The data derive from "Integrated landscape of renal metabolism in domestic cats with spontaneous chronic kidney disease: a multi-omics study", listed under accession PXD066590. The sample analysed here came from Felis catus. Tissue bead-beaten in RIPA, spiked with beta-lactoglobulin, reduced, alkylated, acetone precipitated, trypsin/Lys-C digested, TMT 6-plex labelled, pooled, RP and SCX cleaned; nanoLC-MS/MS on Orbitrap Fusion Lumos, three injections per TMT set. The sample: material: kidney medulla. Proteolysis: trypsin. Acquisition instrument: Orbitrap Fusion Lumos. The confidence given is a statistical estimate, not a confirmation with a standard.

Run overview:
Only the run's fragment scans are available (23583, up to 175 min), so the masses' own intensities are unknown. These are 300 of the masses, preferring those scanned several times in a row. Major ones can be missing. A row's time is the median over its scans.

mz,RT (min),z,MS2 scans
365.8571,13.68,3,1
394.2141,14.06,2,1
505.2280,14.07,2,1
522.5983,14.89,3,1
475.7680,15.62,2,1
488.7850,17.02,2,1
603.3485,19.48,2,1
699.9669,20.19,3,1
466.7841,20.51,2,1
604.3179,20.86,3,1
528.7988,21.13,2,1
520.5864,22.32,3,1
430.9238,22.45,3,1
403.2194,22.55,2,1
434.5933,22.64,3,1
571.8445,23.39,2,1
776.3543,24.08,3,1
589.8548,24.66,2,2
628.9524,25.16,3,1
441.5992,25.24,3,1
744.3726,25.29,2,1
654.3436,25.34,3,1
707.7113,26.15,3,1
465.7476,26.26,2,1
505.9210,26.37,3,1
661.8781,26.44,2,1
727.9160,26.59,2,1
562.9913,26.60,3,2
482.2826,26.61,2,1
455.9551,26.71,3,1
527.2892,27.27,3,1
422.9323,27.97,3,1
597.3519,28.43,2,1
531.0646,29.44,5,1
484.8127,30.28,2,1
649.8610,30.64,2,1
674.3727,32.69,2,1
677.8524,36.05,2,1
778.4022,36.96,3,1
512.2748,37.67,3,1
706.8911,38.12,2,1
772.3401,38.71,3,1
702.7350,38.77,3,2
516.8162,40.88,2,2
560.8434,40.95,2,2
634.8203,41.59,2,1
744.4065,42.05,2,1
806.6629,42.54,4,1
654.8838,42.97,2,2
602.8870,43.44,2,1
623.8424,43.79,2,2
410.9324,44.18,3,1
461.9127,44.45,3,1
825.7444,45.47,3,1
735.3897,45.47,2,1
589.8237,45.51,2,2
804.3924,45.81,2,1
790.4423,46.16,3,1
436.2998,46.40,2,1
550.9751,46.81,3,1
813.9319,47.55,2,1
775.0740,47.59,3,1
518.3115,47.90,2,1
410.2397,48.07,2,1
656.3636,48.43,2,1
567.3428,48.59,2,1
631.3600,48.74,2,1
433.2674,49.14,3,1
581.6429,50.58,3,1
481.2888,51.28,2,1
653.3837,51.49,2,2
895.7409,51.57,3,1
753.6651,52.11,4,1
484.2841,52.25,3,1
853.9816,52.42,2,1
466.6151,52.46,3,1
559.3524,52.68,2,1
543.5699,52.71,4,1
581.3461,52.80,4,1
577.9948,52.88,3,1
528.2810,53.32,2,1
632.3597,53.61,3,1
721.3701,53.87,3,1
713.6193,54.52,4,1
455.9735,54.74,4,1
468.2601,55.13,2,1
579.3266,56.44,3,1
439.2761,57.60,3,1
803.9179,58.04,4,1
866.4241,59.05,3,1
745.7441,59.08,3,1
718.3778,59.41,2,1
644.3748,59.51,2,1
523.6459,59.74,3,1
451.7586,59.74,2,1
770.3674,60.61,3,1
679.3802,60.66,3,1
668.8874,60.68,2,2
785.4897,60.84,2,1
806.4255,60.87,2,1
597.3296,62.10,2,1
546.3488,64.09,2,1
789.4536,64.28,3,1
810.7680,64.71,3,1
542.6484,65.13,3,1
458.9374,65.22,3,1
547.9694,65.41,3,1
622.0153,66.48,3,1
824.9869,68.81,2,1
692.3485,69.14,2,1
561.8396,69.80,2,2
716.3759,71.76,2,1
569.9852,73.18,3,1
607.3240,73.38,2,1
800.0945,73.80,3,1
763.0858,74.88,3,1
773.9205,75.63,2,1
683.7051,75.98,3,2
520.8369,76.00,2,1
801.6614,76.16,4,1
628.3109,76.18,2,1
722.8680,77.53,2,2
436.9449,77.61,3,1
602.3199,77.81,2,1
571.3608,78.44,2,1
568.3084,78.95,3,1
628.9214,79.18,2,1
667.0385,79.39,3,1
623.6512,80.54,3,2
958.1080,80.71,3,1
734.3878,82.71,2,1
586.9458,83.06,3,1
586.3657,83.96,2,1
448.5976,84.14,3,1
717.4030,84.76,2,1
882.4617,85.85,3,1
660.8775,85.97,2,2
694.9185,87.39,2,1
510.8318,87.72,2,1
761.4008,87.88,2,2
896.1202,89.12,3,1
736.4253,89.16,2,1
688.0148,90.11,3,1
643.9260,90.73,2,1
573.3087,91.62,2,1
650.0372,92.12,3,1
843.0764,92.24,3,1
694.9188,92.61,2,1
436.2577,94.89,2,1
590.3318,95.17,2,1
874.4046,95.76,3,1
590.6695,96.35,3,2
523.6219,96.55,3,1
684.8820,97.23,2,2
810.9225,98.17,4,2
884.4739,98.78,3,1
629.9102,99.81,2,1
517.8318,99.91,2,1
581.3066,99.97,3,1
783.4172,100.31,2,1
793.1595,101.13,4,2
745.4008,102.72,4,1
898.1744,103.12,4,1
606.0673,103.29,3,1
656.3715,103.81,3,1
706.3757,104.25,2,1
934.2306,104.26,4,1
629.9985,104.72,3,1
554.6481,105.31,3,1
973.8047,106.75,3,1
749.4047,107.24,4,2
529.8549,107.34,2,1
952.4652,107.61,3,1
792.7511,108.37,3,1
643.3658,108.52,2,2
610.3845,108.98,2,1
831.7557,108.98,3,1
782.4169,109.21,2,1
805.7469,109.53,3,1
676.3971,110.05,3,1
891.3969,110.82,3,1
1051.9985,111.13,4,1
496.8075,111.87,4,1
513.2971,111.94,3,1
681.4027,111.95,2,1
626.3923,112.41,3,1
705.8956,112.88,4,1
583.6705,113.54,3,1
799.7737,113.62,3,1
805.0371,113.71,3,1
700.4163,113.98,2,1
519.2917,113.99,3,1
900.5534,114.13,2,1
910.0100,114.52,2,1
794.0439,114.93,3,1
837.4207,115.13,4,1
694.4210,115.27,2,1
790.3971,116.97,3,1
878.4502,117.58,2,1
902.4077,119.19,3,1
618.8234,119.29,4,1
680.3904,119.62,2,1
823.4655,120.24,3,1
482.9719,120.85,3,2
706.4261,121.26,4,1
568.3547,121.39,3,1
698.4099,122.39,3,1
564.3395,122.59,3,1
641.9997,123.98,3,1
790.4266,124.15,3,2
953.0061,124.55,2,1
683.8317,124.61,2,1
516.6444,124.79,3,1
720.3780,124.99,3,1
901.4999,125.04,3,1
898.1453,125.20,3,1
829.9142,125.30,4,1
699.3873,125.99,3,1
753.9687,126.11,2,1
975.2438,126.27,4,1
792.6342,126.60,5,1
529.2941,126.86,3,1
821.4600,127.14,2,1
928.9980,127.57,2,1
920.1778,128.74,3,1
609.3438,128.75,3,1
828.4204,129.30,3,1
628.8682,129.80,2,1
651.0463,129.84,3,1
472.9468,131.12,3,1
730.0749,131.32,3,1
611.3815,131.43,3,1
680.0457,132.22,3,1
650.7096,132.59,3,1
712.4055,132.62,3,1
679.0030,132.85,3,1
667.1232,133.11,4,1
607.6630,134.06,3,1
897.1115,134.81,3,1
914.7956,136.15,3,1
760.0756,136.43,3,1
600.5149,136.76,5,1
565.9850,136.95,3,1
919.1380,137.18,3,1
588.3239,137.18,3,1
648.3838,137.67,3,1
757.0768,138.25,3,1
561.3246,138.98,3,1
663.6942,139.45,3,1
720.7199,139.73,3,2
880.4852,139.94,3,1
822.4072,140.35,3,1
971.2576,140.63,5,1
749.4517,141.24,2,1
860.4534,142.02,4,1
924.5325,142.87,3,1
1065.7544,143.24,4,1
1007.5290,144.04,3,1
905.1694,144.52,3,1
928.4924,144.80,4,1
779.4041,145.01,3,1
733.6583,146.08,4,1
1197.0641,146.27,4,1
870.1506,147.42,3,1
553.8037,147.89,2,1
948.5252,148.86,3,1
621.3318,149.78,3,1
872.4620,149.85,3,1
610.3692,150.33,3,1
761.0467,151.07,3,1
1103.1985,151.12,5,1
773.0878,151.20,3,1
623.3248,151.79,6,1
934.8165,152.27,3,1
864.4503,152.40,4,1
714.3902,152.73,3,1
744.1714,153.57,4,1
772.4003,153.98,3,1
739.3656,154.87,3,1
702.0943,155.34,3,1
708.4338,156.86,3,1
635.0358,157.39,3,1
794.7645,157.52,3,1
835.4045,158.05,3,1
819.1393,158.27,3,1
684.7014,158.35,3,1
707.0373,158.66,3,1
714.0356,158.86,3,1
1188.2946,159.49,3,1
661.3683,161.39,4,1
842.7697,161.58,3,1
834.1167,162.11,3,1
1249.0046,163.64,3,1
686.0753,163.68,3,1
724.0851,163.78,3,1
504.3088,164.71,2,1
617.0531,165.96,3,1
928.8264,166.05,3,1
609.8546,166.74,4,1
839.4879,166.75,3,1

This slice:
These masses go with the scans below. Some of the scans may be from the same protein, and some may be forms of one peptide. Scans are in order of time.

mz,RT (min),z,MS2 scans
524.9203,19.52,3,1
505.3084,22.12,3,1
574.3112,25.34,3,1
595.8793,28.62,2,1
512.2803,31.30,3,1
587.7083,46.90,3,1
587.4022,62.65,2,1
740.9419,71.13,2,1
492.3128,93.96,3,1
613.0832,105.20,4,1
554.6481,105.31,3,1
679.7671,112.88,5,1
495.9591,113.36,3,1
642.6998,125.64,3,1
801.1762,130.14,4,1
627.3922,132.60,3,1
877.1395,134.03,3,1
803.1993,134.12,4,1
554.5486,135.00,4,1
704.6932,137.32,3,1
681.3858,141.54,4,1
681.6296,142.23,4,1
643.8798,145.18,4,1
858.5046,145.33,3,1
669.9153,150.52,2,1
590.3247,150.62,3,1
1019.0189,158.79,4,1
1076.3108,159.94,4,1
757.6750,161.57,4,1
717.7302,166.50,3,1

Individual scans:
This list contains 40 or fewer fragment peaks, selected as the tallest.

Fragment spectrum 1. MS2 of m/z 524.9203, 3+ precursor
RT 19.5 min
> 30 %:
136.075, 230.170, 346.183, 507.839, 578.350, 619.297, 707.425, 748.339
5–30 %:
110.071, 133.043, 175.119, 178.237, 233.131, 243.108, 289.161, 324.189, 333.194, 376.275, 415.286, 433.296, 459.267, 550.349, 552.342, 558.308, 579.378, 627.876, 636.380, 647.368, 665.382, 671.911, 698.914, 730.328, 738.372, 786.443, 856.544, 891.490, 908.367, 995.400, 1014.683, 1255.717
Assignments:
| m/z | ion |
|---|---|
| 346.183 | y4+ |
| 230.170 | tag ion |
| 619.297 | y6+ |
| 578.350 | b3+ |
| 136.075 | imm. Y |
| 748.339 | y7+ |
| 415.286 | b2+ |
| 459.267 | y5+ |
| 133.043 | imm. C(cam) |
| 665.382 | b4+ |
| 908.367 | y8+ |
| 550.349 | a3+ |
| 730.328 | y7-H2O+ |
| 995.400 | y9+ |
| 289.161 | y3+ |
| 324.189 | b4-H2O++ |
| 175.119 | y1+ |
| 647.368 | b4-H2O+ |
| 333.194 | b4++ |
Sequence: K(tmt)GYSC(cam)EC(cam)LGGGR
Conf.: confident, 98%
Competing matches: n/a
From: 14 kDa phosphohistidine phosphatase (PHPT1, A0ABI8AJE9)

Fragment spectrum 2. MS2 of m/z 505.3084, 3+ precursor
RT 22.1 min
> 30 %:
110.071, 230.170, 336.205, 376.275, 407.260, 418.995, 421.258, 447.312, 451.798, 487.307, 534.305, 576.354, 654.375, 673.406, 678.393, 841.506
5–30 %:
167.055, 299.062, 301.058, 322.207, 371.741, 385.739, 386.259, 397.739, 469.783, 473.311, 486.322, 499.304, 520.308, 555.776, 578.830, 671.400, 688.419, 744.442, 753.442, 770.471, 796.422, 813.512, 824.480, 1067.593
Assignments:
| m/z | ion |
|---|---|
| 673.406 | y4+ |
| 376.275 | y1+ |
| 230.170 | tag ion |
| 336.205 | b4++ |
| 447.312 | y2+ |
| 421.258 | b6++ |
| 576.354 | y3+ |
| 841.506 | b6+ |
| 654.375 | b4-NH3+ |
| 534.305 | b8++ |
| 813.512 | a6+ |
| 753.442 | b5-NH3+ |
| 824.480 | b6-NH3+ |
| 385.739 | b5++ |
| 744.442 | y5+ |
| 671.400 | b4+ |
| 770.471 | b5+ |
| 499.304 | precursor-H2O+++ |
| 469.783 | b7++ |
| 1067.593 | b8+ |
Sequence: (tmt)-VRGEVAPEAK(tmt)
Conf.: confident, 98%
Competing matches: n/a
From: Galectin (LGALS1, A0ABI8A288)

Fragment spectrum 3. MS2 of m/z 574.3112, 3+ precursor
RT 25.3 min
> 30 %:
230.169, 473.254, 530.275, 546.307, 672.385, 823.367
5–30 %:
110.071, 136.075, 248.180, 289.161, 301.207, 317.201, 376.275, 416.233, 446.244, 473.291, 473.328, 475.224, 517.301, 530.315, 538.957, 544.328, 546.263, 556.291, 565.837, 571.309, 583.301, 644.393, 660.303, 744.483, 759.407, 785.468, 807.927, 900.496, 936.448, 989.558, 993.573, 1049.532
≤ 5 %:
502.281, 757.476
Assignments:
| m/z | ion |
|---|---|
| 672.385 | b4+ |
| 823.367 | y7+ |
| 230.169 | tag ion |
| 936.448 | y8+ |
| 473.291 | b2+ |
| 660.303 | y6+ |
| 785.468 | b5+ |
| 544.328 | b3+ |
| 136.075 | imm. Y |
| 644.393 | a4+ |
| 289.161 | y2+ |
| 546.263 | y5+ |
| 1049.532 | y9+ |
| 475.224 | y4+ |
| 757.476 | a5+ |
Sequence: K(tmt)DAQILYNAGENR
Conf.: confident, 99%
Competing matches: n/a
From: Annexin (ANXA3, A0ABI7ZDA7)

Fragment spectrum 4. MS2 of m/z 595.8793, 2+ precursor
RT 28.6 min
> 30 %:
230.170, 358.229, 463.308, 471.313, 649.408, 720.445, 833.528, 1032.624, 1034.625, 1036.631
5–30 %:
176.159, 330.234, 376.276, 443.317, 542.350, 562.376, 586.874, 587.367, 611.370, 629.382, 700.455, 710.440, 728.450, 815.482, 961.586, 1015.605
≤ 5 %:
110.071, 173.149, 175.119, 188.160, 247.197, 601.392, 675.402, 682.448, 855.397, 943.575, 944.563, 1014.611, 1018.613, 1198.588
Assignments:
| m/z | ion |
|---|---|
| 358.229 | b1+ |
| 720.445 | y5+ |
| 230.170 | tag ion |
| 833.528 | y6+ |
| 471.313 | b2+ |
| 463.308 | y2+ |
| 649.408 | y4+ |
| 629.382 | b4+ |
| 542.350 | b3+ |
| 728.450 | b5+ |
| 330.234 | a1+ |
| 587.367 | precursor-NH3++ |
| 376.276 | y1+ |
| 443.317 | a2+ |
| 562.376 | y3+ |
| 586.874 | precursor-H2O++ |
| 815.482 | b6+ |
| 710.440 | b5-H2O+ |
| 611.370 | b4-H2O+ |
| 700.455 | a5+ |
Sequence: (tmt)-QIASVSK(tmt)
Conf.: confident, 99%
Competing matches: n/a
From: enoyl-CoA hydratase (HADHA, A0ABI7XMS2)

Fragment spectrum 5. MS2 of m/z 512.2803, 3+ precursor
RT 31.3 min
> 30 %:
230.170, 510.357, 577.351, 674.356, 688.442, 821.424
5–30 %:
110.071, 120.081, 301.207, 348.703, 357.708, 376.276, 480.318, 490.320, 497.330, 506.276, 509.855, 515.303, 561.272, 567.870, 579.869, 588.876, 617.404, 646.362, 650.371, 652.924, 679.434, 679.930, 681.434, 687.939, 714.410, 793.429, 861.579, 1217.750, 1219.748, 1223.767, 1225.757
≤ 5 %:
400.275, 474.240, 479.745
Assignments:
| m/z | ion |
|---|---|
| 577.351 | y3+ |
| 230.170 | tag ion |
| 821.424 | b5+ |
| 674.356 | b4+ |
| 110.071 | imm. H |
| 561.272 | b3+ |
| 376.276 | y1+ |
| 490.320 | y2+ |
| 120.081 | imm. F |
| 506.276 | precursor-H2O+++ |
| 793.429 | a5+ |
| 646.362 | a4+ |
| 357.708 | y4++ |
| 348.703 | y4-H2O++ |
| 714.410 | y4+ |
| 474.240 | b2+ |
| 479.745 | b6++ |
Sequence: (tmt)-DESLFHSNK(tmt)
Conf.: confident, 99%
Competing matches: n/a
From: Epithelial cell adhesion molecule (EPCAM, A0ABI7X5K1)

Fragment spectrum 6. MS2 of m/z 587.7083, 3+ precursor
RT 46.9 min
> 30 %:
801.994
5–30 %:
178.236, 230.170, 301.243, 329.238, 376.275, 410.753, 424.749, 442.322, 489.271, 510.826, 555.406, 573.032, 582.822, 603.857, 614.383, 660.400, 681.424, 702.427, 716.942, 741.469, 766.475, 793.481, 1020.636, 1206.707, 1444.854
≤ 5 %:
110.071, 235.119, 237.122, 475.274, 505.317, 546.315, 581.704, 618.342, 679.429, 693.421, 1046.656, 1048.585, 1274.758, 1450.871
Assignments:
| m/z | ion |
|---|---|
| 230.170 | tag ion |
| 716.942 | y9++ |
| 603.857 | y7++ |
| 660.400 | y8++ |
| 376.275 | y1+ |
| 329.238 | b1+ |
| 301.243 | a1+ |
| 442.322 | b2+ |
| 1206.707 | y7+ |
| 510.826 | y5++ |
| 1020.636 | y5+ |
| 741.469 | b5+ |
| 555.406 | b3+ |
| 581.704 | precursor-H2O+++ |
| 505.317 | y2+ |
| 693.421 | b9++ |
Sequence: (tmt)-VLLGETGK(tmt)EK(tmt)
Conf.: confident, 99%
Competing matches: n/a
From: Small ribosomal subunit protein uS17 (RPS11, A0ABI8AHD1)

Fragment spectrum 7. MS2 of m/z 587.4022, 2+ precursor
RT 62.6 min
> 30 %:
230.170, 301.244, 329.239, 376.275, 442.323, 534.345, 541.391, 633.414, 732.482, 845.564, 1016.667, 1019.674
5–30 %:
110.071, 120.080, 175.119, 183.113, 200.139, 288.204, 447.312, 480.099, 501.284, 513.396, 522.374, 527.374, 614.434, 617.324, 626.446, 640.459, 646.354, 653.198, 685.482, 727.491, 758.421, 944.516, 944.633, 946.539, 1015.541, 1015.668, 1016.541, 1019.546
Assignments:
| m/z | ion |
|---|---|
| 230.170 | tag ion |
| 845.564 | y6+ |
| 633.414 | y4+ |
| 442.323 | b2+ |
| 541.391 | b3+ |
| 376.275 | y1+ |
| 329.239 | b1+ |
| 534.345 | y3+ |
| 732.482 | y5+ |
| 301.244 | a1+ |
| 640.459 | b4+ |
| 727.491 | b5+ |
| 447.312 | y2+ |
| 513.396 | a3+ |
Sequence: (tmt)-VLVVSAK(tmt)
Conf.: confident, 99%
Competing matches: n/a
From: BolA family member 2 (BOLA2, A0ABI7ZX86)

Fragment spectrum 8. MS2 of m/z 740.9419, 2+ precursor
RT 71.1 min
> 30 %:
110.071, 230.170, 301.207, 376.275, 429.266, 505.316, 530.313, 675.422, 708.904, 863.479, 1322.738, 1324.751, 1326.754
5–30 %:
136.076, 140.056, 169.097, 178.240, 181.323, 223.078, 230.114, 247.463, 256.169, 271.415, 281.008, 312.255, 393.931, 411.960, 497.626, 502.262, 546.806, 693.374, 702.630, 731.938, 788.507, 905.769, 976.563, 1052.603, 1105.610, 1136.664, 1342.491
Assignments:
| m/z | ion |
|---|---|
| 230.170 | tag ion |
| 376.275 | y1+ |
| 675.422 | y4+ |
| 530.313 | b3+ |
| 301.207 | b1+ |
| 429.266 | b2+ |
| 505.316 | y2+ |
| 863.479 | b6+ |
| 1105.610 | b8+ |
| 976.563 | b7+ |
| 1052.603 | y7+ |
| 731.938 | precursor-H2O++ |
| 693.374 | b4+ |
| 230.114 | internal QT |
| 788.507 | y5+ |
| 136.076 | imm. Y |
Sequence: (tmt)-AQTYLGIEK(tmt)
Conf.: confident, 99%
Competing matches: n/a
From: Utrophin (UTRN, A0ABI7X2K6)

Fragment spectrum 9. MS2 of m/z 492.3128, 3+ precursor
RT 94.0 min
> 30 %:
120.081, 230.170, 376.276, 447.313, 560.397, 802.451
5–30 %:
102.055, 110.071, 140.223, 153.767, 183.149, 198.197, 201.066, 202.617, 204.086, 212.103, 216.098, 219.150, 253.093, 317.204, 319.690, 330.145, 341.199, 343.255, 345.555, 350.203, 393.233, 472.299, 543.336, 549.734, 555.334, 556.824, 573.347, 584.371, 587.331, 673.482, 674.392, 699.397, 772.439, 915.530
Assignments:
| m/z | ion |
|---|---|
| 447.313 | y2+ |
| 376.276 | y1+ |
| 802.451 | b5+ |
| 560.397 | y3+ |
| 230.170 | tag ion |
| 343.255 | b1+ |
| 573.347 | b3+ |
| 472.299 | b2+ |
| 674.392 | b4+ |
| 915.530 | b6+ |
| 673.482 | y4+ |
| 555.334 | b3-H2O+ |
| 102.055 | imm. E |
Sequence: (tmt)-LETTQILAK(tmt)
Conf.: confident, 99%
Competing matches: n/a
From: Short chain dehydrogenase/reductase family 39U member 1 (SDR39U1, A0ABI7Y8B1)

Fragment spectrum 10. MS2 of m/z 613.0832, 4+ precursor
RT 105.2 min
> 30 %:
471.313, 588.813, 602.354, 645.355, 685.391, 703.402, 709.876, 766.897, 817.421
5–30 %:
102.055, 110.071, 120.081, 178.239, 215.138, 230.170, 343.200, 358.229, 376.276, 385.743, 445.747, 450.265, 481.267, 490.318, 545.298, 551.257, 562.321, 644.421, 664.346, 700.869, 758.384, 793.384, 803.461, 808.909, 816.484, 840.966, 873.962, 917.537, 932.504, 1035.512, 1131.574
Assignments:
| m/z | ion |
|---|---|
| 588.813 | y8++ |
| 645.355 | y9++ |
| 766.897 | y11++ |
| 703.402 | b4+ |
| 709.876 | y10++ |
| 817.421 | y12++ |
| 602.354 | b3+ |
| 685.391 | b4-H2O+ |
| 471.313 | b2+ |
| 808.909 | y12-NH3++ |
| 816.484 | b5+ |
| 230.170 | tag ion |
| 545.298 | y7++ |
| 358.229 | b1+ |
| 376.276 | y1+ |
| 481.267 | y6++ |
| 758.384 | y11-NH3++ |
| 917.537 | b6+ |
| 490.318 | y2+ |
| 700.869 | y10-H2O++ |
| 445.747 | y5++ |
| 873.962 | y13++ |
| 215.138 | internal TL |
| 102.055 | imm. E |
Sequence: (tmt)-QLMTLTNELSQARDENK(tmt)
Conf.: confident, 99%
Competing matches: n/a
From: FERM domain-containing protein (EZR, A0ABI7YBG6)

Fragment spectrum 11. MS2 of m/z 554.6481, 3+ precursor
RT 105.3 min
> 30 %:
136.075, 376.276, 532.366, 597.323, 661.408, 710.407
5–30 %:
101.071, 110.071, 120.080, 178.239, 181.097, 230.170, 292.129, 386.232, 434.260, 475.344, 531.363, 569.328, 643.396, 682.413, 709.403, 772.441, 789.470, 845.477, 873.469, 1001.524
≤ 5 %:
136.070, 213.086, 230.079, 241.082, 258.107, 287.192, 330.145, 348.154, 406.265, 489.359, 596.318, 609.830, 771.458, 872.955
Assignments:
| m/z | ion |
|---|---|
| 710.407 | b4+ |
| 597.323 | b3+ |
| 136.075 | imm. Y |
| 532.366 | y3+ |
| 376.276 | y1+ |
| 661.408 | y4+ |
| 873.469 | b5+ |
| 434.260 | b2+ |
| 682.413 | a4+ |
| 569.328 | a3+ |
| 230.170 | tag ion |
| 772.441 | y5-NH3+ |
| 292.129 | internal YQ |
| 475.344 | y2+ |
| 789.470 | y5+ |
| 1001.524 | b6+ |
| 101.071 | imm. Q |
| 845.477 | a5+ |
| 386.232 | y5-H2O++ |
| 120.080 | imm. F |
| 643.396 | y4-H2O+ |
| 406.265 | a2+ |
| 771.458 | y5-H2O+ |
| 258.107 | internal QE |
| 287.192 | b1+ |
Sequence: (tmt)-GFYIYQEGVK(tmt)
Conf.: confident, 99%
Competing matches: n/a
From: enoyl-CoA hydratase (HADHA, A0ABI7XMS2)

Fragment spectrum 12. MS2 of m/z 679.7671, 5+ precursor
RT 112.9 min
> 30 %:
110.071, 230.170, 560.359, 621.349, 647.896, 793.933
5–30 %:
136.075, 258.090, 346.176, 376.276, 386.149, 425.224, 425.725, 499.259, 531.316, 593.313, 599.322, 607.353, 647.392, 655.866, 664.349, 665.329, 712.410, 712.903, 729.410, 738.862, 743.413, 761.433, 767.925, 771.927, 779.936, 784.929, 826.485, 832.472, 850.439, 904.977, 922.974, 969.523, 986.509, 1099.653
Assignments:
| m/z | ion |
|---|---|
| 621.349 | b7++ |
| 793.933 | b10++ |
| 560.359 | y3+ |
| 110.071 | imm. H |
| 230.170 | tag ion |
| 761.433 | y5+ |
| 832.472 | y6+ |
| 664.349 | b4+ |
| 712.410 | y11++ |
| 647.392 | y4+ |
| 655.866 | y10++ |
| 743.413 | b9++ |
| 593.313 | b3+ |
| 784.929 | b10-H2O++ |
| 136.075 | imm. Y |
| 767.925 | y12-NH3++ |
| 386.149 | internal PC(cam)Q |
| 258.090 | internal PC(cam) |
| 346.176 | internal PFT |
| 376.276 | y1+ |
| 986.509 | b13++ |
| 904.977 | y14++ |
| 599.322 | y9++ |
| 969.523 | y7+ |
Sequence: (tmt)-YEAAYGK(tmt)PFTPC(cam)QLLIDHANSPSK(tmt)
Conf.: confident, 99%
Competing matches: n/a
From: enoyl-CoA hydratase (HADHA, A0ABI7XMS2)

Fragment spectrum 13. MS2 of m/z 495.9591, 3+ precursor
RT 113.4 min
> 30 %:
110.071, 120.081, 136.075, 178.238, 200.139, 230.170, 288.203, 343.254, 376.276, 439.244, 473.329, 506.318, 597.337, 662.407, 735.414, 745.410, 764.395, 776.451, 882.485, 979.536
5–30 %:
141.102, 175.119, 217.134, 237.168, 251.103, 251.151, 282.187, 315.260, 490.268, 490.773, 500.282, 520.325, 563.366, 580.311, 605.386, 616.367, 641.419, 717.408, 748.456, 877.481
Assignments:
| m/z | ion |
|---|---|
| 288.203 | y2+ |
| 776.451 | b5+ |
| 597.337 | y5+ |
| 343.254 | b1+ |
| 506.318 | b2+ |
| 230.170 | tag ion |
| 662.407 | b4+ |
| 136.075 | imm. Y |
| 748.456 | a5+ |
| 315.260 | a1+ |
| 500.282 | y4+ |
| 605.386 | b3+ |
| 580.311 | y5-NH3+ |
| 175.119 | y1+ |
Sequence: (tmt)-IYVGNLPPDIR
Conf.: confident, 99%
Competing matches: n/a
From: RRM domain-containing protein (SRSF1, A0ABI7ZQ09)

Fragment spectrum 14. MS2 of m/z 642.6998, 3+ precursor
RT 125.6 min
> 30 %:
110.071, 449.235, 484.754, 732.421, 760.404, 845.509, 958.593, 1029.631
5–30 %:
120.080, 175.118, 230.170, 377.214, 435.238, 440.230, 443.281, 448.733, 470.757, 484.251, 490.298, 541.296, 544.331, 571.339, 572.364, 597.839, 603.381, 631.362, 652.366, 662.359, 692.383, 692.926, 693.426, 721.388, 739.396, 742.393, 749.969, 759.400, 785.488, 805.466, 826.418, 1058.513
Assignments:
| m/z | ion |
|---|---|
| 449.235 | b7++ |
| 760.404 | b6+ |
| 484.754 | b8++ |
| 110.071 | imm. H |
| 958.593 | y8+ |
| 732.421 | y6+ |
| 845.509 | y7+ |
| 1029.631 | y9+ |
| 541.296 | b9++ |
| 603.381 | y5+ |
| 631.362 | b5+ |
| 662.359 | b11++ |
| 230.170 | tag ion |
| 490.298 | y4+ |
| 440.230 | b7-H2O++ |
| 544.331 | b4+ |
| 175.118 | y1+ |
| 443.281 | b3+ |
| 377.214 | y3+ |
| 597.839 | b10++ |
| 742.393 | b6-H2O+ |
Sequence: (tmt)-GVGTSEHALIEILTTR
Conf.: confident, 99%
Competing matches: n/a
From: Annexin (ANXA3, A0ABI7ZDA7)

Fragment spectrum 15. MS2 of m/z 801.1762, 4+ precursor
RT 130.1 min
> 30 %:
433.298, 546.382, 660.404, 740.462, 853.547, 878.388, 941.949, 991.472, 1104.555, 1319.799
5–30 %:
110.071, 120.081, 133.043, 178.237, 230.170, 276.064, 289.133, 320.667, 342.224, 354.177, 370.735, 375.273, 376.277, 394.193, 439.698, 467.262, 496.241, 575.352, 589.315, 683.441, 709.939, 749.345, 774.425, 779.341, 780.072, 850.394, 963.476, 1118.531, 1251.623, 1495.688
Assignments:
| m/z | ion |
|---|---|
| 433.298 | y2+ |
| 660.404 | y11++ |
| 740.462 | y5+ |
| 1319.799 | y11+ |
| 546.382 | y3+ |
| 853.547 | y6+ |
| 941.949 | b14++ |
| 110.071 | imm. H |
| 683.441 | y4+ |
| 230.170 | tag ion |
| 342.224 | y4++ |
| 709.939 | y12++ |
| 354.177 | internal PAAN |
| 467.262 | internal PAANI |
| 370.735 | y5++ |
| 120.081 | imm. F |
| 376.277 | y1+ |
| 1251.623 | b21-NH3++ |
| 1118.531 | b18++ |
| 133.043 | imm. C(cam) |
| 276.064 | internal DC(cam) |
Sequence: GSNTC(cam)ELIFEDC(cam)K(tmt)VPAANILGHLGK(tmt)
Conf.: probable, 90%
Competing matches: n/a
From: Isovaleryl-CoA dehydrogenase, mitochondrial (IVD, A0ABI7Y7Z3)

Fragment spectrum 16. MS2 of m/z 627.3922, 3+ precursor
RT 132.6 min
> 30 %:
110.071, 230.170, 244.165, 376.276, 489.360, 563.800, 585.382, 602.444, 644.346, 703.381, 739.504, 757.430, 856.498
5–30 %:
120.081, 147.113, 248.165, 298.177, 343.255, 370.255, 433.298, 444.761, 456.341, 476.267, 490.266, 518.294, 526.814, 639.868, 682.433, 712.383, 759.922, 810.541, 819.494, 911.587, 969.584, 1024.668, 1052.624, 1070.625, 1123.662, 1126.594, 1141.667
Assignments:
| m/z | ion |
|---|---|
| 489.360 | y2+ |
| 757.430 | b5+ |
| 856.498 | b6+ |
| 602.444 | y3+ |
| 644.346 | b4+ |
| 110.071 | imm. H |
| 376.276 | y1+ |
| 230.170 | tag ion |
| 739.504 | y4+ |
| 370.255 | y4++ |
| 969.584 | b7+ |
| 1141.667 | b9+ |
| 1070.625 | b8+ |
| 639.868 | b10++ |
| 911.587 | y6+ |
| 1052.624 | b8-H2O+ |
| 810.541 | y5+ |
| 1123.662 | b9-H2O+ |
| 343.255 | b1+ |
| 1024.668 | y7+ |
Sequence: (tmt)-IGEDIVITAHILK(tmt)
Conf.: confident, 99%
Competing matches: n/a
From: Thioesterase domain-containing protein (ACOT13, A0ABI7ZDU6)

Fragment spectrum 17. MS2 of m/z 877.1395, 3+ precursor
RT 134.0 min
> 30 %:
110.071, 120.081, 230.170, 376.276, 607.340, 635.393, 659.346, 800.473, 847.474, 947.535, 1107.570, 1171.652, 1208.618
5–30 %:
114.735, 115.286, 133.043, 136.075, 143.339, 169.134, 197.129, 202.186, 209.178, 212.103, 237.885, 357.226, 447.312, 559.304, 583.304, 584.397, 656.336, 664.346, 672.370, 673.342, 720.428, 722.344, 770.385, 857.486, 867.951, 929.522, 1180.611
Assignments:
| m/z | ion |
|---|---|
| 110.071 | imm. H |
| 1171.652 | y9+ |
| 230.170 | tag ion |
| 847.474 | y6+ |
| 376.276 | y1+ |
| 1208.618 | b8+ |
| 800.473 | b5+ |
| 1107.570 | b7+ |
| 120.081 | imm. F |
| 635.393 | y4+ |
| 947.535 | b6+ |
| 673.342 | b9++ |
| 929.522 | b6-H2O+ |
| 212.103 | internal PN |
| 447.312 | y2+ |
| 584.397 | b3+ |
| 133.043 | imm. C(cam) |
Sequence: (tmt)-QLLTDFC(cam)THLPNLPDSTAK(tmt)
Conf.: confident, 99%
Competing matches: n/a
From: COP9 signalosome complex subunit 4 (COPS4, A0ABI7Y5P5)

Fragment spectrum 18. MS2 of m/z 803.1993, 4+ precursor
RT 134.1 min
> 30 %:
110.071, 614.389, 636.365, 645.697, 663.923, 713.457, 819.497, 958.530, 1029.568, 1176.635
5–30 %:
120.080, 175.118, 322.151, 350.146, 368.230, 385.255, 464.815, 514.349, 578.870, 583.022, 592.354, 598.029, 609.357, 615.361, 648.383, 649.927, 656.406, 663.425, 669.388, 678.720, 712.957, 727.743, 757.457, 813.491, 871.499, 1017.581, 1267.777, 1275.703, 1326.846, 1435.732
Assignments:
| m/z | ion |
|---|---|
| 663.923 | b8++ |
| 713.457 | b9++ |
| 614.389 | b7++ |
| 1176.635 | y11+ |
| 819.497 | b11++ |
| 645.697 | b13+++ |
| 1029.568 | y10+ |
| 958.530 | y9+ |
| 110.071 | imm. H |
| 1275.703 | y12+ |
| 578.870 | b6++ |
| 592.354 | b12+++ |
| 678.720 | b14+++ |
| 1435.732 | y13+ |
| 1017.581 | b14++ |
| 514.349 | b5++ |
| 464.815 | b4++ |
| 871.499 | y8+ |
| 385.255 | y3+ |
| 175.118 | y1+ |
| 727.743 | b15+++ |
| 350.146 | internal PDH |
| 656.406 | y6+ |
| 368.230 | y3-NH3+ |
| 1326.846 | b8+ |
| 120.080 | imm. F |
| 757.457 | y7+ |
Sequence: (tmt)-VLK(tmt)EVEAVVPDHC(cam)VFASNTSALPIR
Conf.: confident, 99%
Competing matches: n/a
From: enoyl-CoA hydratase (HADHA, A0ABI7XMS2)

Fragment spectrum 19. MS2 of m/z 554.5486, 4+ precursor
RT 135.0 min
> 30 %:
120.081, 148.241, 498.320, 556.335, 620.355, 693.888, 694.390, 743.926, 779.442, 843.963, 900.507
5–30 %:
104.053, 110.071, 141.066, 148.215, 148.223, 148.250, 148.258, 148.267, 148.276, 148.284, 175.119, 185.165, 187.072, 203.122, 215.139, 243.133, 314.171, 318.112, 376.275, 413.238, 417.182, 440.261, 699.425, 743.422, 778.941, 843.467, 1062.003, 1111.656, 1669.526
Assignments:
| m/z | ion |
|---|---|
| 694.390 | y9++ isotope |
| 693.888 | y9++ |
| 120.081 | imm. F |
| 620.355 | y8++ |
| 498.320 | y6++ |
| 778.941 | y11++ |
| 175.119 | y1+ |
| 110.071 | imm. H |
| 104.053 | imm. M |
| 318.112 | b3+ |
| 743.422 | y10++ |
| 843.467 | y12++ |
| 417.182 | b4+ |
| 314.171 | internal IEA |
| 187.072 | b2+ |
| 413.238 | internal VIEA |
Sequence: ADMVIEAVFEDLNVK(tmt)HR
Conf.: confident, 99%
Competing matches: n/a
From: enoyl-CoA hydratase (HADHA, A0ABI7XMS2)

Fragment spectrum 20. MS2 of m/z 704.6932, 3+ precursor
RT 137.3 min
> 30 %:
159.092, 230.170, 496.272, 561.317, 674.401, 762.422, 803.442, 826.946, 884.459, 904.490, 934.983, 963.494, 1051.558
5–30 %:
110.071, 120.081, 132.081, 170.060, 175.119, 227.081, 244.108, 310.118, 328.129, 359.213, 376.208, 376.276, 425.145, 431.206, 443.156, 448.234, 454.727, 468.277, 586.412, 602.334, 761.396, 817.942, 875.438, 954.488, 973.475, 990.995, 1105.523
Assignments:
| m/z | ion |
|---|---|
| 963.494 | y14++ |
| 159.092 | imm. W |
| 904.490 | y7+ |
| 803.442 | y6+ |
| 230.170 | tag ion |
| 826.946 | y11++ |
| 762.422 | y10++ |
| 674.401 | y5+ |
| 934.983 | y13++ |
| 884.459 | y12++ |
| 1051.558 | y8+ |
| 561.317 | y4+ |
| 954.488 | y14-H2O++ |
| 120.081 | imm. F |
| 175.119 | y1+ |
| 448.234 | y3+ |
| 817.942 | y11-H2O++ |
| 244.108 | b2+ |
| 431.206 | y3-NH3+ |
| 602.334 | internal EDK(tmt) |
Sequence: WGTDEDK(tmt)FTEILC(cam)LR
Conf.: confident, 99%
Competing matches: n/a
From: Annexin (ANXA3, A0ABI7ZDA7)

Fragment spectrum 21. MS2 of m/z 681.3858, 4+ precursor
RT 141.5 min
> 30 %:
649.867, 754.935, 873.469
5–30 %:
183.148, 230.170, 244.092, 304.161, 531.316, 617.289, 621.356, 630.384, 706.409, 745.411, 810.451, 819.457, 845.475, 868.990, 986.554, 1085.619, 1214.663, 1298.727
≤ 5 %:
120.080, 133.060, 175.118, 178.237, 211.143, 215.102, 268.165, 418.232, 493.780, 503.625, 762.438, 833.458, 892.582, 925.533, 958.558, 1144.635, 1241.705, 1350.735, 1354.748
Assignments:
| m/z | ion |
|---|---|
| 754.935 | y12++ |
| 873.469 | b6+ |
| 649.867 | y10++ |
| 745.411 | b5+ |
| 531.316 | b3+ |
| 630.384 | b4+ |
| 819.457 | y13++ |
| 810.451 | y13-H2O++ |
| 986.554 | b7+ |
| 621.356 | y9++ |
| 868.990 | y14++ |
| 706.409 | y11++ |
| 617.289 | y5+ |
| 244.092 | internal DQ |
| 1298.727 | y10+ |
| 230.170 | tag ion |
| 183.148 | internal PL-CO |
| 304.161 | y2+ |
| 845.475 | a6+ |
| 1085.619 | b8+ |
| 1214.663 | b9+ |
| 503.625 | y12+++ |
| 175.118 | y1+ |
| 215.102 | internal VD |
| 1241.705 | y9+ |
| 418.232 | b2+ |
| 958.558 | a7+ |
| 211.143 | internal PL |
| 268.165 | internal PLG |
| 925.533 | y15++ |
Sequence: (tmt)-MGLVDQLVEPLGPGLK(tmt)PSEER
Conf.: confident, 99%
Competing matches: n/a
From: enoyl-CoA hydratase (HADHA, A0ABI7XMS2)

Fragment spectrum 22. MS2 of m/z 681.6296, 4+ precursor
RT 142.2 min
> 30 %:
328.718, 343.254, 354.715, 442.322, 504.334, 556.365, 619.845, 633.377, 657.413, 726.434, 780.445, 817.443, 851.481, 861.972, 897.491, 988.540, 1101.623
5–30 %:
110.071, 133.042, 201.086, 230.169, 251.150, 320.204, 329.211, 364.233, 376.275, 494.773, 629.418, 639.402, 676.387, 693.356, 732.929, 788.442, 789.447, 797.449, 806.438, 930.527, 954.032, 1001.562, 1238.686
Assignments:
| m/z | ion |
|---|---|
| 988.540 | y6+ |
| 817.443 | b5+ |
| 897.491 | y13++ |
| 851.481 | y5+ |
| 657.413 | b4+ |
| 780.445 | y4+ |
| 556.365 | b3+ |
| 442.322 | b2+ |
| 861.972 | y12++ |
| 633.377 | y3+ |
| 504.334 | y2+ |
| 1101.623 | y7+ |
| 343.254 | b1+ |
| 619.845 | y8++ |
| 133.042 | imm. C(cam) |
| 376.275 | y1+ |
| 930.527 | b6+ |
| 110.071 | imm. H |
| 676.387 | y9++ |
| 797.449 | y11++ |
| 954.032 | y14++ |
| 251.150 | internal LH |
| 789.447 | a5+ |
| 230.169 | tag ion |
| 732.929 | y10++ |
| 639.402 | b4-H2O+ |
| 1001.562 | b7+ |
| 1238.686 | y8+ |
| 364.233 | internal LLH |
| 201.086 | internal AE |
| 494.773 | y6++ |
| 629.418 | a4+ |
| 788.442 | y11-H2O++ |
Sequence: (tmt)-LVNTC(cam)LAEELLHIHAFEQK(tmt)
Conf.: confident, 99%
Competing matches: n/a
From: BolA family member 2 (BOLA2, A0ABI7ZX86)

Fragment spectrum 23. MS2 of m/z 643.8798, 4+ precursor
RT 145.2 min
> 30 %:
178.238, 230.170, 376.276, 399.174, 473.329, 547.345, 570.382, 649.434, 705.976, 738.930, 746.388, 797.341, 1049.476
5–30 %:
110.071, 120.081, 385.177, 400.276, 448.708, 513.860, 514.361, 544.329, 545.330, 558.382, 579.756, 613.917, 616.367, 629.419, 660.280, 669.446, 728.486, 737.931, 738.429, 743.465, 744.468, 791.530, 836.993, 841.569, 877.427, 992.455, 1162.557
Assignments:
| m/z | ion |
|---|---|
| 1049.476 | b8+ |
| 570.382 | y3+ |
| 230.170 | tag ion |
| 746.388 | b5+ |
| 705.976 | y9++ |
| 376.276 | y1+ |
| 649.434 | y8++ |
| 473.329 | y2+ |
| 629.419 | internal ASLK(tmt) |
| 613.917 | y7++ |
| 992.455 | b7+ |
| 1162.557 | b9+ |
| 558.382 | internal SLK(tmt) |
| 669.446 | y4+ |
| 514.361 | y5++ isotope |
| 877.427 | b6+ |
| 544.329 | b3+ |
| 513.860 | y5++ |
Sequence: (tmt)-SLNSDMDGILASLK(tmt)VPPK(tmt)
Conf.: confident, 99%
Competing matches: n/a
From: enoyl-CoA hydratase (HADHA, A0ABI7XMS2)

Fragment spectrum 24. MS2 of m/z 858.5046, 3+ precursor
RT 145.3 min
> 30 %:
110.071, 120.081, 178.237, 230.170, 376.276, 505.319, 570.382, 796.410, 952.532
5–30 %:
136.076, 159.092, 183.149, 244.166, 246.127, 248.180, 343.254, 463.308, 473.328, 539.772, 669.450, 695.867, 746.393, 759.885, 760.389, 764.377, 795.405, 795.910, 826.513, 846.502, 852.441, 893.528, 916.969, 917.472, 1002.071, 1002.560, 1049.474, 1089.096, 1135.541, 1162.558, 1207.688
Assignments:
| m/z | ion |
|---|---|
| 230.170 | tag ion |
| 570.382 | y3+ |
| 376.276 | y1+ |
| 952.532 | b14++ |
| 669.450 | y4+ |
| 746.393 | b5+ |
| 1049.474 | b8+ |
| 1162.558 | b9+ |
| 473.328 | y2+ |
| 1002.071 | b15++ |
Sequence: (tmt)-SLNSDMDGILASLK(tmt)VPPK(tmt) via the M+1 peak
Conf.: probable, 90%
Competing matches: n/a
From: enoyl-CoA hydratase (HADHA, A0ABI7XMS2)

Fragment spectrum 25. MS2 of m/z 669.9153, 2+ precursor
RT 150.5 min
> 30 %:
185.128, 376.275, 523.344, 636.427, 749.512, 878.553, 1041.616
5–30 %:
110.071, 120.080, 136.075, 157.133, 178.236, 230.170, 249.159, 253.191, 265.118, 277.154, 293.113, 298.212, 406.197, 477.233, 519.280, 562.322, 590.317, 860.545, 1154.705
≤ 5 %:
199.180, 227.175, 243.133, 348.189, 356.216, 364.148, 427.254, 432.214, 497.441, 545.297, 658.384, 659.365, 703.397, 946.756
Assignments:
| m/z | ion |
|---|---|
| 523.344 | y2+ |
| 636.427 | y3+ |
| 376.275 | y1+ |
| 749.512 | y4+ |
| 1041.616 | y6+ |
| 878.553 | y5+ |
| 185.128 | b2+ |
| 293.113 | internal YE |
| 406.197 | internal IYE |
| 477.233 | internal AIYE |
| 230.170 | tag ion |
| 298.212 | b3+ |
| 136.075 | imm. Y |
| 590.317 | b5+ |
| 120.080 | imm. F |
| 277.154 | internal IY |
| 157.133 | a2+ |
| 249.159 | internal IY-CO |
| 860.545 | y5-H2O+ |
| 265.118 | internal YE-CO |
| 1154.705 | y7+ |
| 562.322 | a5+ |
| 519.280 | internal IYEL |
| 243.133 | internal EL |
| 227.175 | internal LL |
| 703.397 | b6+ |
| 348.189 | internal AIY |
| 356.216 | internal ELL |
| 199.180 | internal LL-CO |
Sequence: IAIYELLFK(tmt)
Conf.: confident, 99%
Competing matches: n/a
From: Small ribosomal subunit protein eS10 (A0ABI8ABG1)

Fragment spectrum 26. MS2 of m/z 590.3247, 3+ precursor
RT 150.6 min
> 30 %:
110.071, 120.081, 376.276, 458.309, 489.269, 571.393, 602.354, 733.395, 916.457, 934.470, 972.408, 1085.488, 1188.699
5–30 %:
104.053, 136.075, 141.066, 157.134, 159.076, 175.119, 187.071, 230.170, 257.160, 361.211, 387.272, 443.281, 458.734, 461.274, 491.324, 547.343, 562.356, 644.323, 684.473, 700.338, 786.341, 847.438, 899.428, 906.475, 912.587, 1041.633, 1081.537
Assignments:
| m/z | ion |
|---|---|
| 571.393 | y5+ |
| 458.309 | y4+ |
| 120.081 | imm. F |
| 972.408 | b9+ |
| 1085.488 | b10+ |
| 110.071 | imm. H |
| 1188.699 | y10+ |
| 387.272 | y3+ |
| 175.119 | y1+ |
| 684.473 | y6+ |
| 159.076 | a2+ |
| 1041.633 | y9+ |
| 187.071 | b2+ |
| 912.587 | y8+ |
| 257.160 | y2-NH3+ |
Sequence: GELSGHFEDLLLAIVR
Conf.: confident, 99%
Competing matches: n/a
From: Annexin (ANXA3, A0ABI7ZDA7)

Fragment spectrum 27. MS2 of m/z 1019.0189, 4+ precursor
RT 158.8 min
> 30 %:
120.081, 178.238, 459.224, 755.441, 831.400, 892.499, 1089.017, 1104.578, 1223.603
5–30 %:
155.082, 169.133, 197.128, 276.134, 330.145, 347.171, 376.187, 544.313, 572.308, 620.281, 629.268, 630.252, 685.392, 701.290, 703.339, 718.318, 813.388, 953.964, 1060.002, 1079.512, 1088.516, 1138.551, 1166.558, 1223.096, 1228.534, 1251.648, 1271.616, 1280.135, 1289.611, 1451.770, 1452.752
Assignments:
| m/z | ion |
|---|---|
| 459.224 | internal PVFD |
| 892.499 | y7+ |
| 1104.578 | y9+ |
| 755.441 | y6+ |
| 831.400 | b8+ |
| 1223.603 | y22++ isotope |
| 1089.017 | y19++ isotope |
| 120.081 | imm. F |
| 197.128 | internal PV |
| 1251.648 | y10+ |
| 813.388 | b8-H2O+ |
| 953.964 | y16++ |
| 1088.516 | y19++ |
| 685.392 | internal PVFDLL |
| 1166.558 | y21++ |
| 347.171 | b3+ |
| 572.308 | internal PVFDL |
| 1223.096 | y22++ |
| 169.133 | internal PV-CO |
| 330.145 | b3-NH3+ |
| 376.187 | internal FDL |
| 630.252 | b6-NH3+ |
| 1289.611 | b12+ |
| 629.268 | b6-H2O+ |
| 1060.002 | y18++ |
| 1079.512 | y19-H2O++ |
| 155.082 | internal GP |
| 701.290 | b7-NH3+ |
| 276.134 | internal FQ |
| 1271.616 | b12-H2O+ |
| 718.318 | b7+ |
| 1451.770 | y12+ |
Sequence: QAFQGDAIPVFDLLILGVGPDGHTC(cam)SLFPDHPLLQER
Conf.: probable, 90%
Competing matches: n/a
From: 6-phosphogluconolactonase (PGLS, A0ABI8AAY0)

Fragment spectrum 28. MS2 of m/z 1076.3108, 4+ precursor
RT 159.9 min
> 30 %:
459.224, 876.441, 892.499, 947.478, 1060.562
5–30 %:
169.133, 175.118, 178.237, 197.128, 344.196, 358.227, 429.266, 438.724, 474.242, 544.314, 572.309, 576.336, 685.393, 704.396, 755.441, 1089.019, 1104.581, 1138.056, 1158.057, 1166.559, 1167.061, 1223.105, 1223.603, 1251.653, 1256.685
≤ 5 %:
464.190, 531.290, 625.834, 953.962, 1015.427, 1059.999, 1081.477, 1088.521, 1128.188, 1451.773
Relative to scan 27, the neutral mass is about 229.17 Da heavier. The peaks in common include that scan's y9+, y10+, y12+, y16++, y18++, y19++, y21++ and y22++. Shifted by that mass: that scan's b3+ to 576.336, b7+ to 947.478, b8+ to 1060.562.
Assignments:
| m/z | ion |
|---|---|
| 1060.562 | b8+ |
| 459.224 | internal PVFD |
| 947.478 | b7+ |
| 892.499 | y7+ |
| 876.441 | b6+ |
| 755.441 | y6+ |
| 1104.581 | y9+ |
| 1167.061 | y21++ isotope |
| 197.128 | internal PV |
| 1223.603 | y22++ isotope |
| 576.336 | b3+ |
| 572.309 | internal PVFDL |
| 704.396 | b4+ |
| 169.133 | internal PV-CO |
| 685.393 | internal PVFDLL |
| 1166.559 | y21++ |
| 429.266 | b2+ |
| 1251.653 | y10+ |
| 1158.057 | y21-NH3++ |
| 1138.056 | y20++ |
| 1256.685 | b10+ |
| 1223.105 | y22++ |
| 358.227 | b1+ |
| 344.196 | internal PVF |
| 175.118 | y1+ |
| 1451.773 | y12+ |
| 953.962 | y16++ |
| 1059.999 | y18++ |
| 1088.521 | y19++ |
Sequence: (tmt)-QAFQGDAIPVFDLLILGVGPDGHTC(cam)SLFPDHPLLQER
Conf.: confident, 99%
Competing matches: n/a
From: 6-phosphogluconolactonase (PGLS, A0ABI8AAY0)

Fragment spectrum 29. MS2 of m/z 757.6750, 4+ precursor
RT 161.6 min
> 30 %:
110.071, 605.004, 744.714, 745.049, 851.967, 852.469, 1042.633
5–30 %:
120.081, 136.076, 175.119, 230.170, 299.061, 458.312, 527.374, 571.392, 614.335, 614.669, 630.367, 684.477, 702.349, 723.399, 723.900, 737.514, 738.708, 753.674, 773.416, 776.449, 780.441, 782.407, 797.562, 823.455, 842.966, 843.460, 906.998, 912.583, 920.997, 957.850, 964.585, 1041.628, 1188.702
Against scan 26, this peptide measures about 1258.72 Da heavier. Shared peaks include scan 26's y1+, y4+, y5+, y6+, y8+, y9+ and y10+.
Assignments:
| m/z | ion |
|---|---|
| 852.469 | b12++ isotope |
| 110.071 | imm. H |
| 851.967 | b12++ |
| 1188.702 | y10+ |
| 1041.628 | y9+ |
| 912.583 | y8+ |
| 723.900 | b9++ isotope |
| 702.349 | b4+ |
| 120.081 | imm. F |
| 797.562 | y7+ |
| 684.477 | y6+ |
| 723.399 | b9++ |
| 571.392 | y5+ |
| 843.460 | b12-NH3++ |
| 630.367 | b7++ |
| 230.170 | tag ion |
| 823.455 | b11++ |
| 842.966 | b12-H2O++ |
| 458.312 | y4+ |
| 175.119 | y1+ |
Sequence: (tmt)-DIEDSIK(tmt)GELSGHFEDLLLAIVR
Conf.: confident, 99%
Competing matches: n/a
From: Annexin (ANXA3, A0ABI7ZDA7)

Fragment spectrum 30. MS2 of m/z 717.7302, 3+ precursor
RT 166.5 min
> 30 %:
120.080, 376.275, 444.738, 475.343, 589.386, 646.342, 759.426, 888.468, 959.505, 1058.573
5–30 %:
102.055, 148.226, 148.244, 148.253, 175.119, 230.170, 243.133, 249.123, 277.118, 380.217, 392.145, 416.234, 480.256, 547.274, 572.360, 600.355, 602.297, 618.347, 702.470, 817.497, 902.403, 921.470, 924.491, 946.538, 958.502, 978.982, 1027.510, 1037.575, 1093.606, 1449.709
Assignments:
| m/z | ion |
|---|---|
| 646.342 | b4+ |
| 959.505 | b7+ |
| 376.275 | y1+ |
| 888.468 | b6+ |
| 759.426 | b5+ |
| 589.386 | y3+ |
| 1058.573 | b8+ |
| 475.343 | y2+ |
| 120.080 | imm. F |
| 817.497 | y5+ |
| 946.538 | y6+ |
| 230.170 | tag ion |
| 392.145 | internal FED |
| 1093.606 | y7+ |
| 702.470 | y4+ |
| 547.274 | b3+ |
| 243.133 | internal IE |
| 277.118 | internal FE |
| 102.055 | imm. E |
| 416.234 | b2+ |
| 618.347 | a4+ |
| 572.360 | y3-NH3+ |
| 249.123 | internal FE-CO |
| 1449.709 | b11+ |
Sequence: (tmt)-ADMVIEAVFEDLNVK(tmt)
Conf.: confident, 99%
Competing matches: n/a
From: enoyl-CoA hydratase (HADHA, A0ABI7XMS2)

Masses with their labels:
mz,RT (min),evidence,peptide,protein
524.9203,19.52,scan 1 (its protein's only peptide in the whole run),K(tmt)GYSC(cam)EC(cam)LGGGR,PHPT1 (rests on one peptide)
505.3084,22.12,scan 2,(tmt)-VRGEVAPEAK(tmt),LGALS1
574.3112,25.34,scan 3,K(tmt)DAQILYNAGENR,ANXA3
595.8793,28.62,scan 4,(tmt)-QIASVSK(tmt),HADHA
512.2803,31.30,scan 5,(tmt)-DESLFHSNK(tmt),EPCAM
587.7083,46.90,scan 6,(tmt)-VLLGETGK(tmt)EK(tmt),RPS11
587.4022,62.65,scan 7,(tmt)-VLVVSAK(tmt),BOLA2
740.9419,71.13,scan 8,(tmt)-AQTYLGIEK(tmt),UTRN
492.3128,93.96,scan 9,(tmt)-LETTQILAK(tmt),SDR39U1
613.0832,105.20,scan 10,(tmt)-QLMTLTNELSQARDENK(tmt),EZR
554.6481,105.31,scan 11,(tmt)-GFYIYQEGVK(tmt),HADHA
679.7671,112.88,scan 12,(tmt)-YEAAYGK(tmt)PFTPC(cam)QLLIDHANSPSK(tmt),HADHA
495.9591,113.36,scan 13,(tmt)-IYVGNLPPDIR,SRSF1
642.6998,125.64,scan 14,(tmt)-GVGTSEHALIEILTTR,ANXA3
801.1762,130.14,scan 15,GSNTC(cam)ELIFEDC(cam)K(tmt)VPAANILGHLGK(tmt),IVD
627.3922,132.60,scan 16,(tmt)-IGEDIVITAHILK(tmt),ACOT13
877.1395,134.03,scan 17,(tmt)-QLLTDFC(cam)THLPNLPDSTAK(tmt),COPS4
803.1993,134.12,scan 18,(tmt)-VLK(tmt)EVEAVVPDHC(cam)VFASNTSALPIR,HADHA
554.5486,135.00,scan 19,ADMVIEAVFEDLNVK(tmt)HR,HADHA
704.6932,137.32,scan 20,WGTDEDK(tmt)FTEILC(cam)LR,ANXA3
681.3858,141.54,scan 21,(tmt)-MGLVDQLVEPLGPGLK(tmt)PSEER,HADHA
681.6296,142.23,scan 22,(tmt)-LVNTC(cam)LAEELLHIHAFEQK(tmt),BOLA2
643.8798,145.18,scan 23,(tmt)-SLNSDMDGILASLK(tmt)VPPK(tmt),HADHA
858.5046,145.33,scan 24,(tmt)-SLNSDMDGILASLK(tmt)VPPK(tmt) via the M+1 peak,HADHA
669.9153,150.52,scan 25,IAIYELLFK(tmt),Small ribosomal subunit protein eS10 (A0ABI8ABG1)
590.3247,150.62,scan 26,GELSGHFEDLLLAIVR,ANXA3
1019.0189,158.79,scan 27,QAFQGDAIPVFDLLILGVGPDGHTC(cam)SLFPDHPLLQER,PGLS
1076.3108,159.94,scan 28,(tmt)-QAFQGDAIPVFDLLILGVGPDGHTC(cam)SLFPDHPLLQER,PGLS
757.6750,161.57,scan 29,(tmt)-DIEDSIK(tmt)GELSGHFEDLLLAIVR,ANXA3
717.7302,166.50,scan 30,(tmt)-ADMVIEAVFEDLNVK(tmt),HADHA

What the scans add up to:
- Scans 3, 14, 20, 26 and 29: 5 peptides of Annexin (ANXA3, A0ABI7ZDA7). These scans cover residues 105-120, 177-204 and 223-245 of its 336 residues.
- Scans 4, 11, 12, 18, 19, 21, 23, 24 and 30: 8 peptides of enoyl-CoA hydratase (HADHA, A0ABI7XMS2). These scans cover residues 215-235, 441-489, 635-644, 647-664 and 764-787 of its 791 residues.
- Scans 7 and 22: 2 peptides of BolA family member 2 (BOLA2, A0ABI7ZX86). These scans cover residues 37-43 and 55-73 of its 86 residues.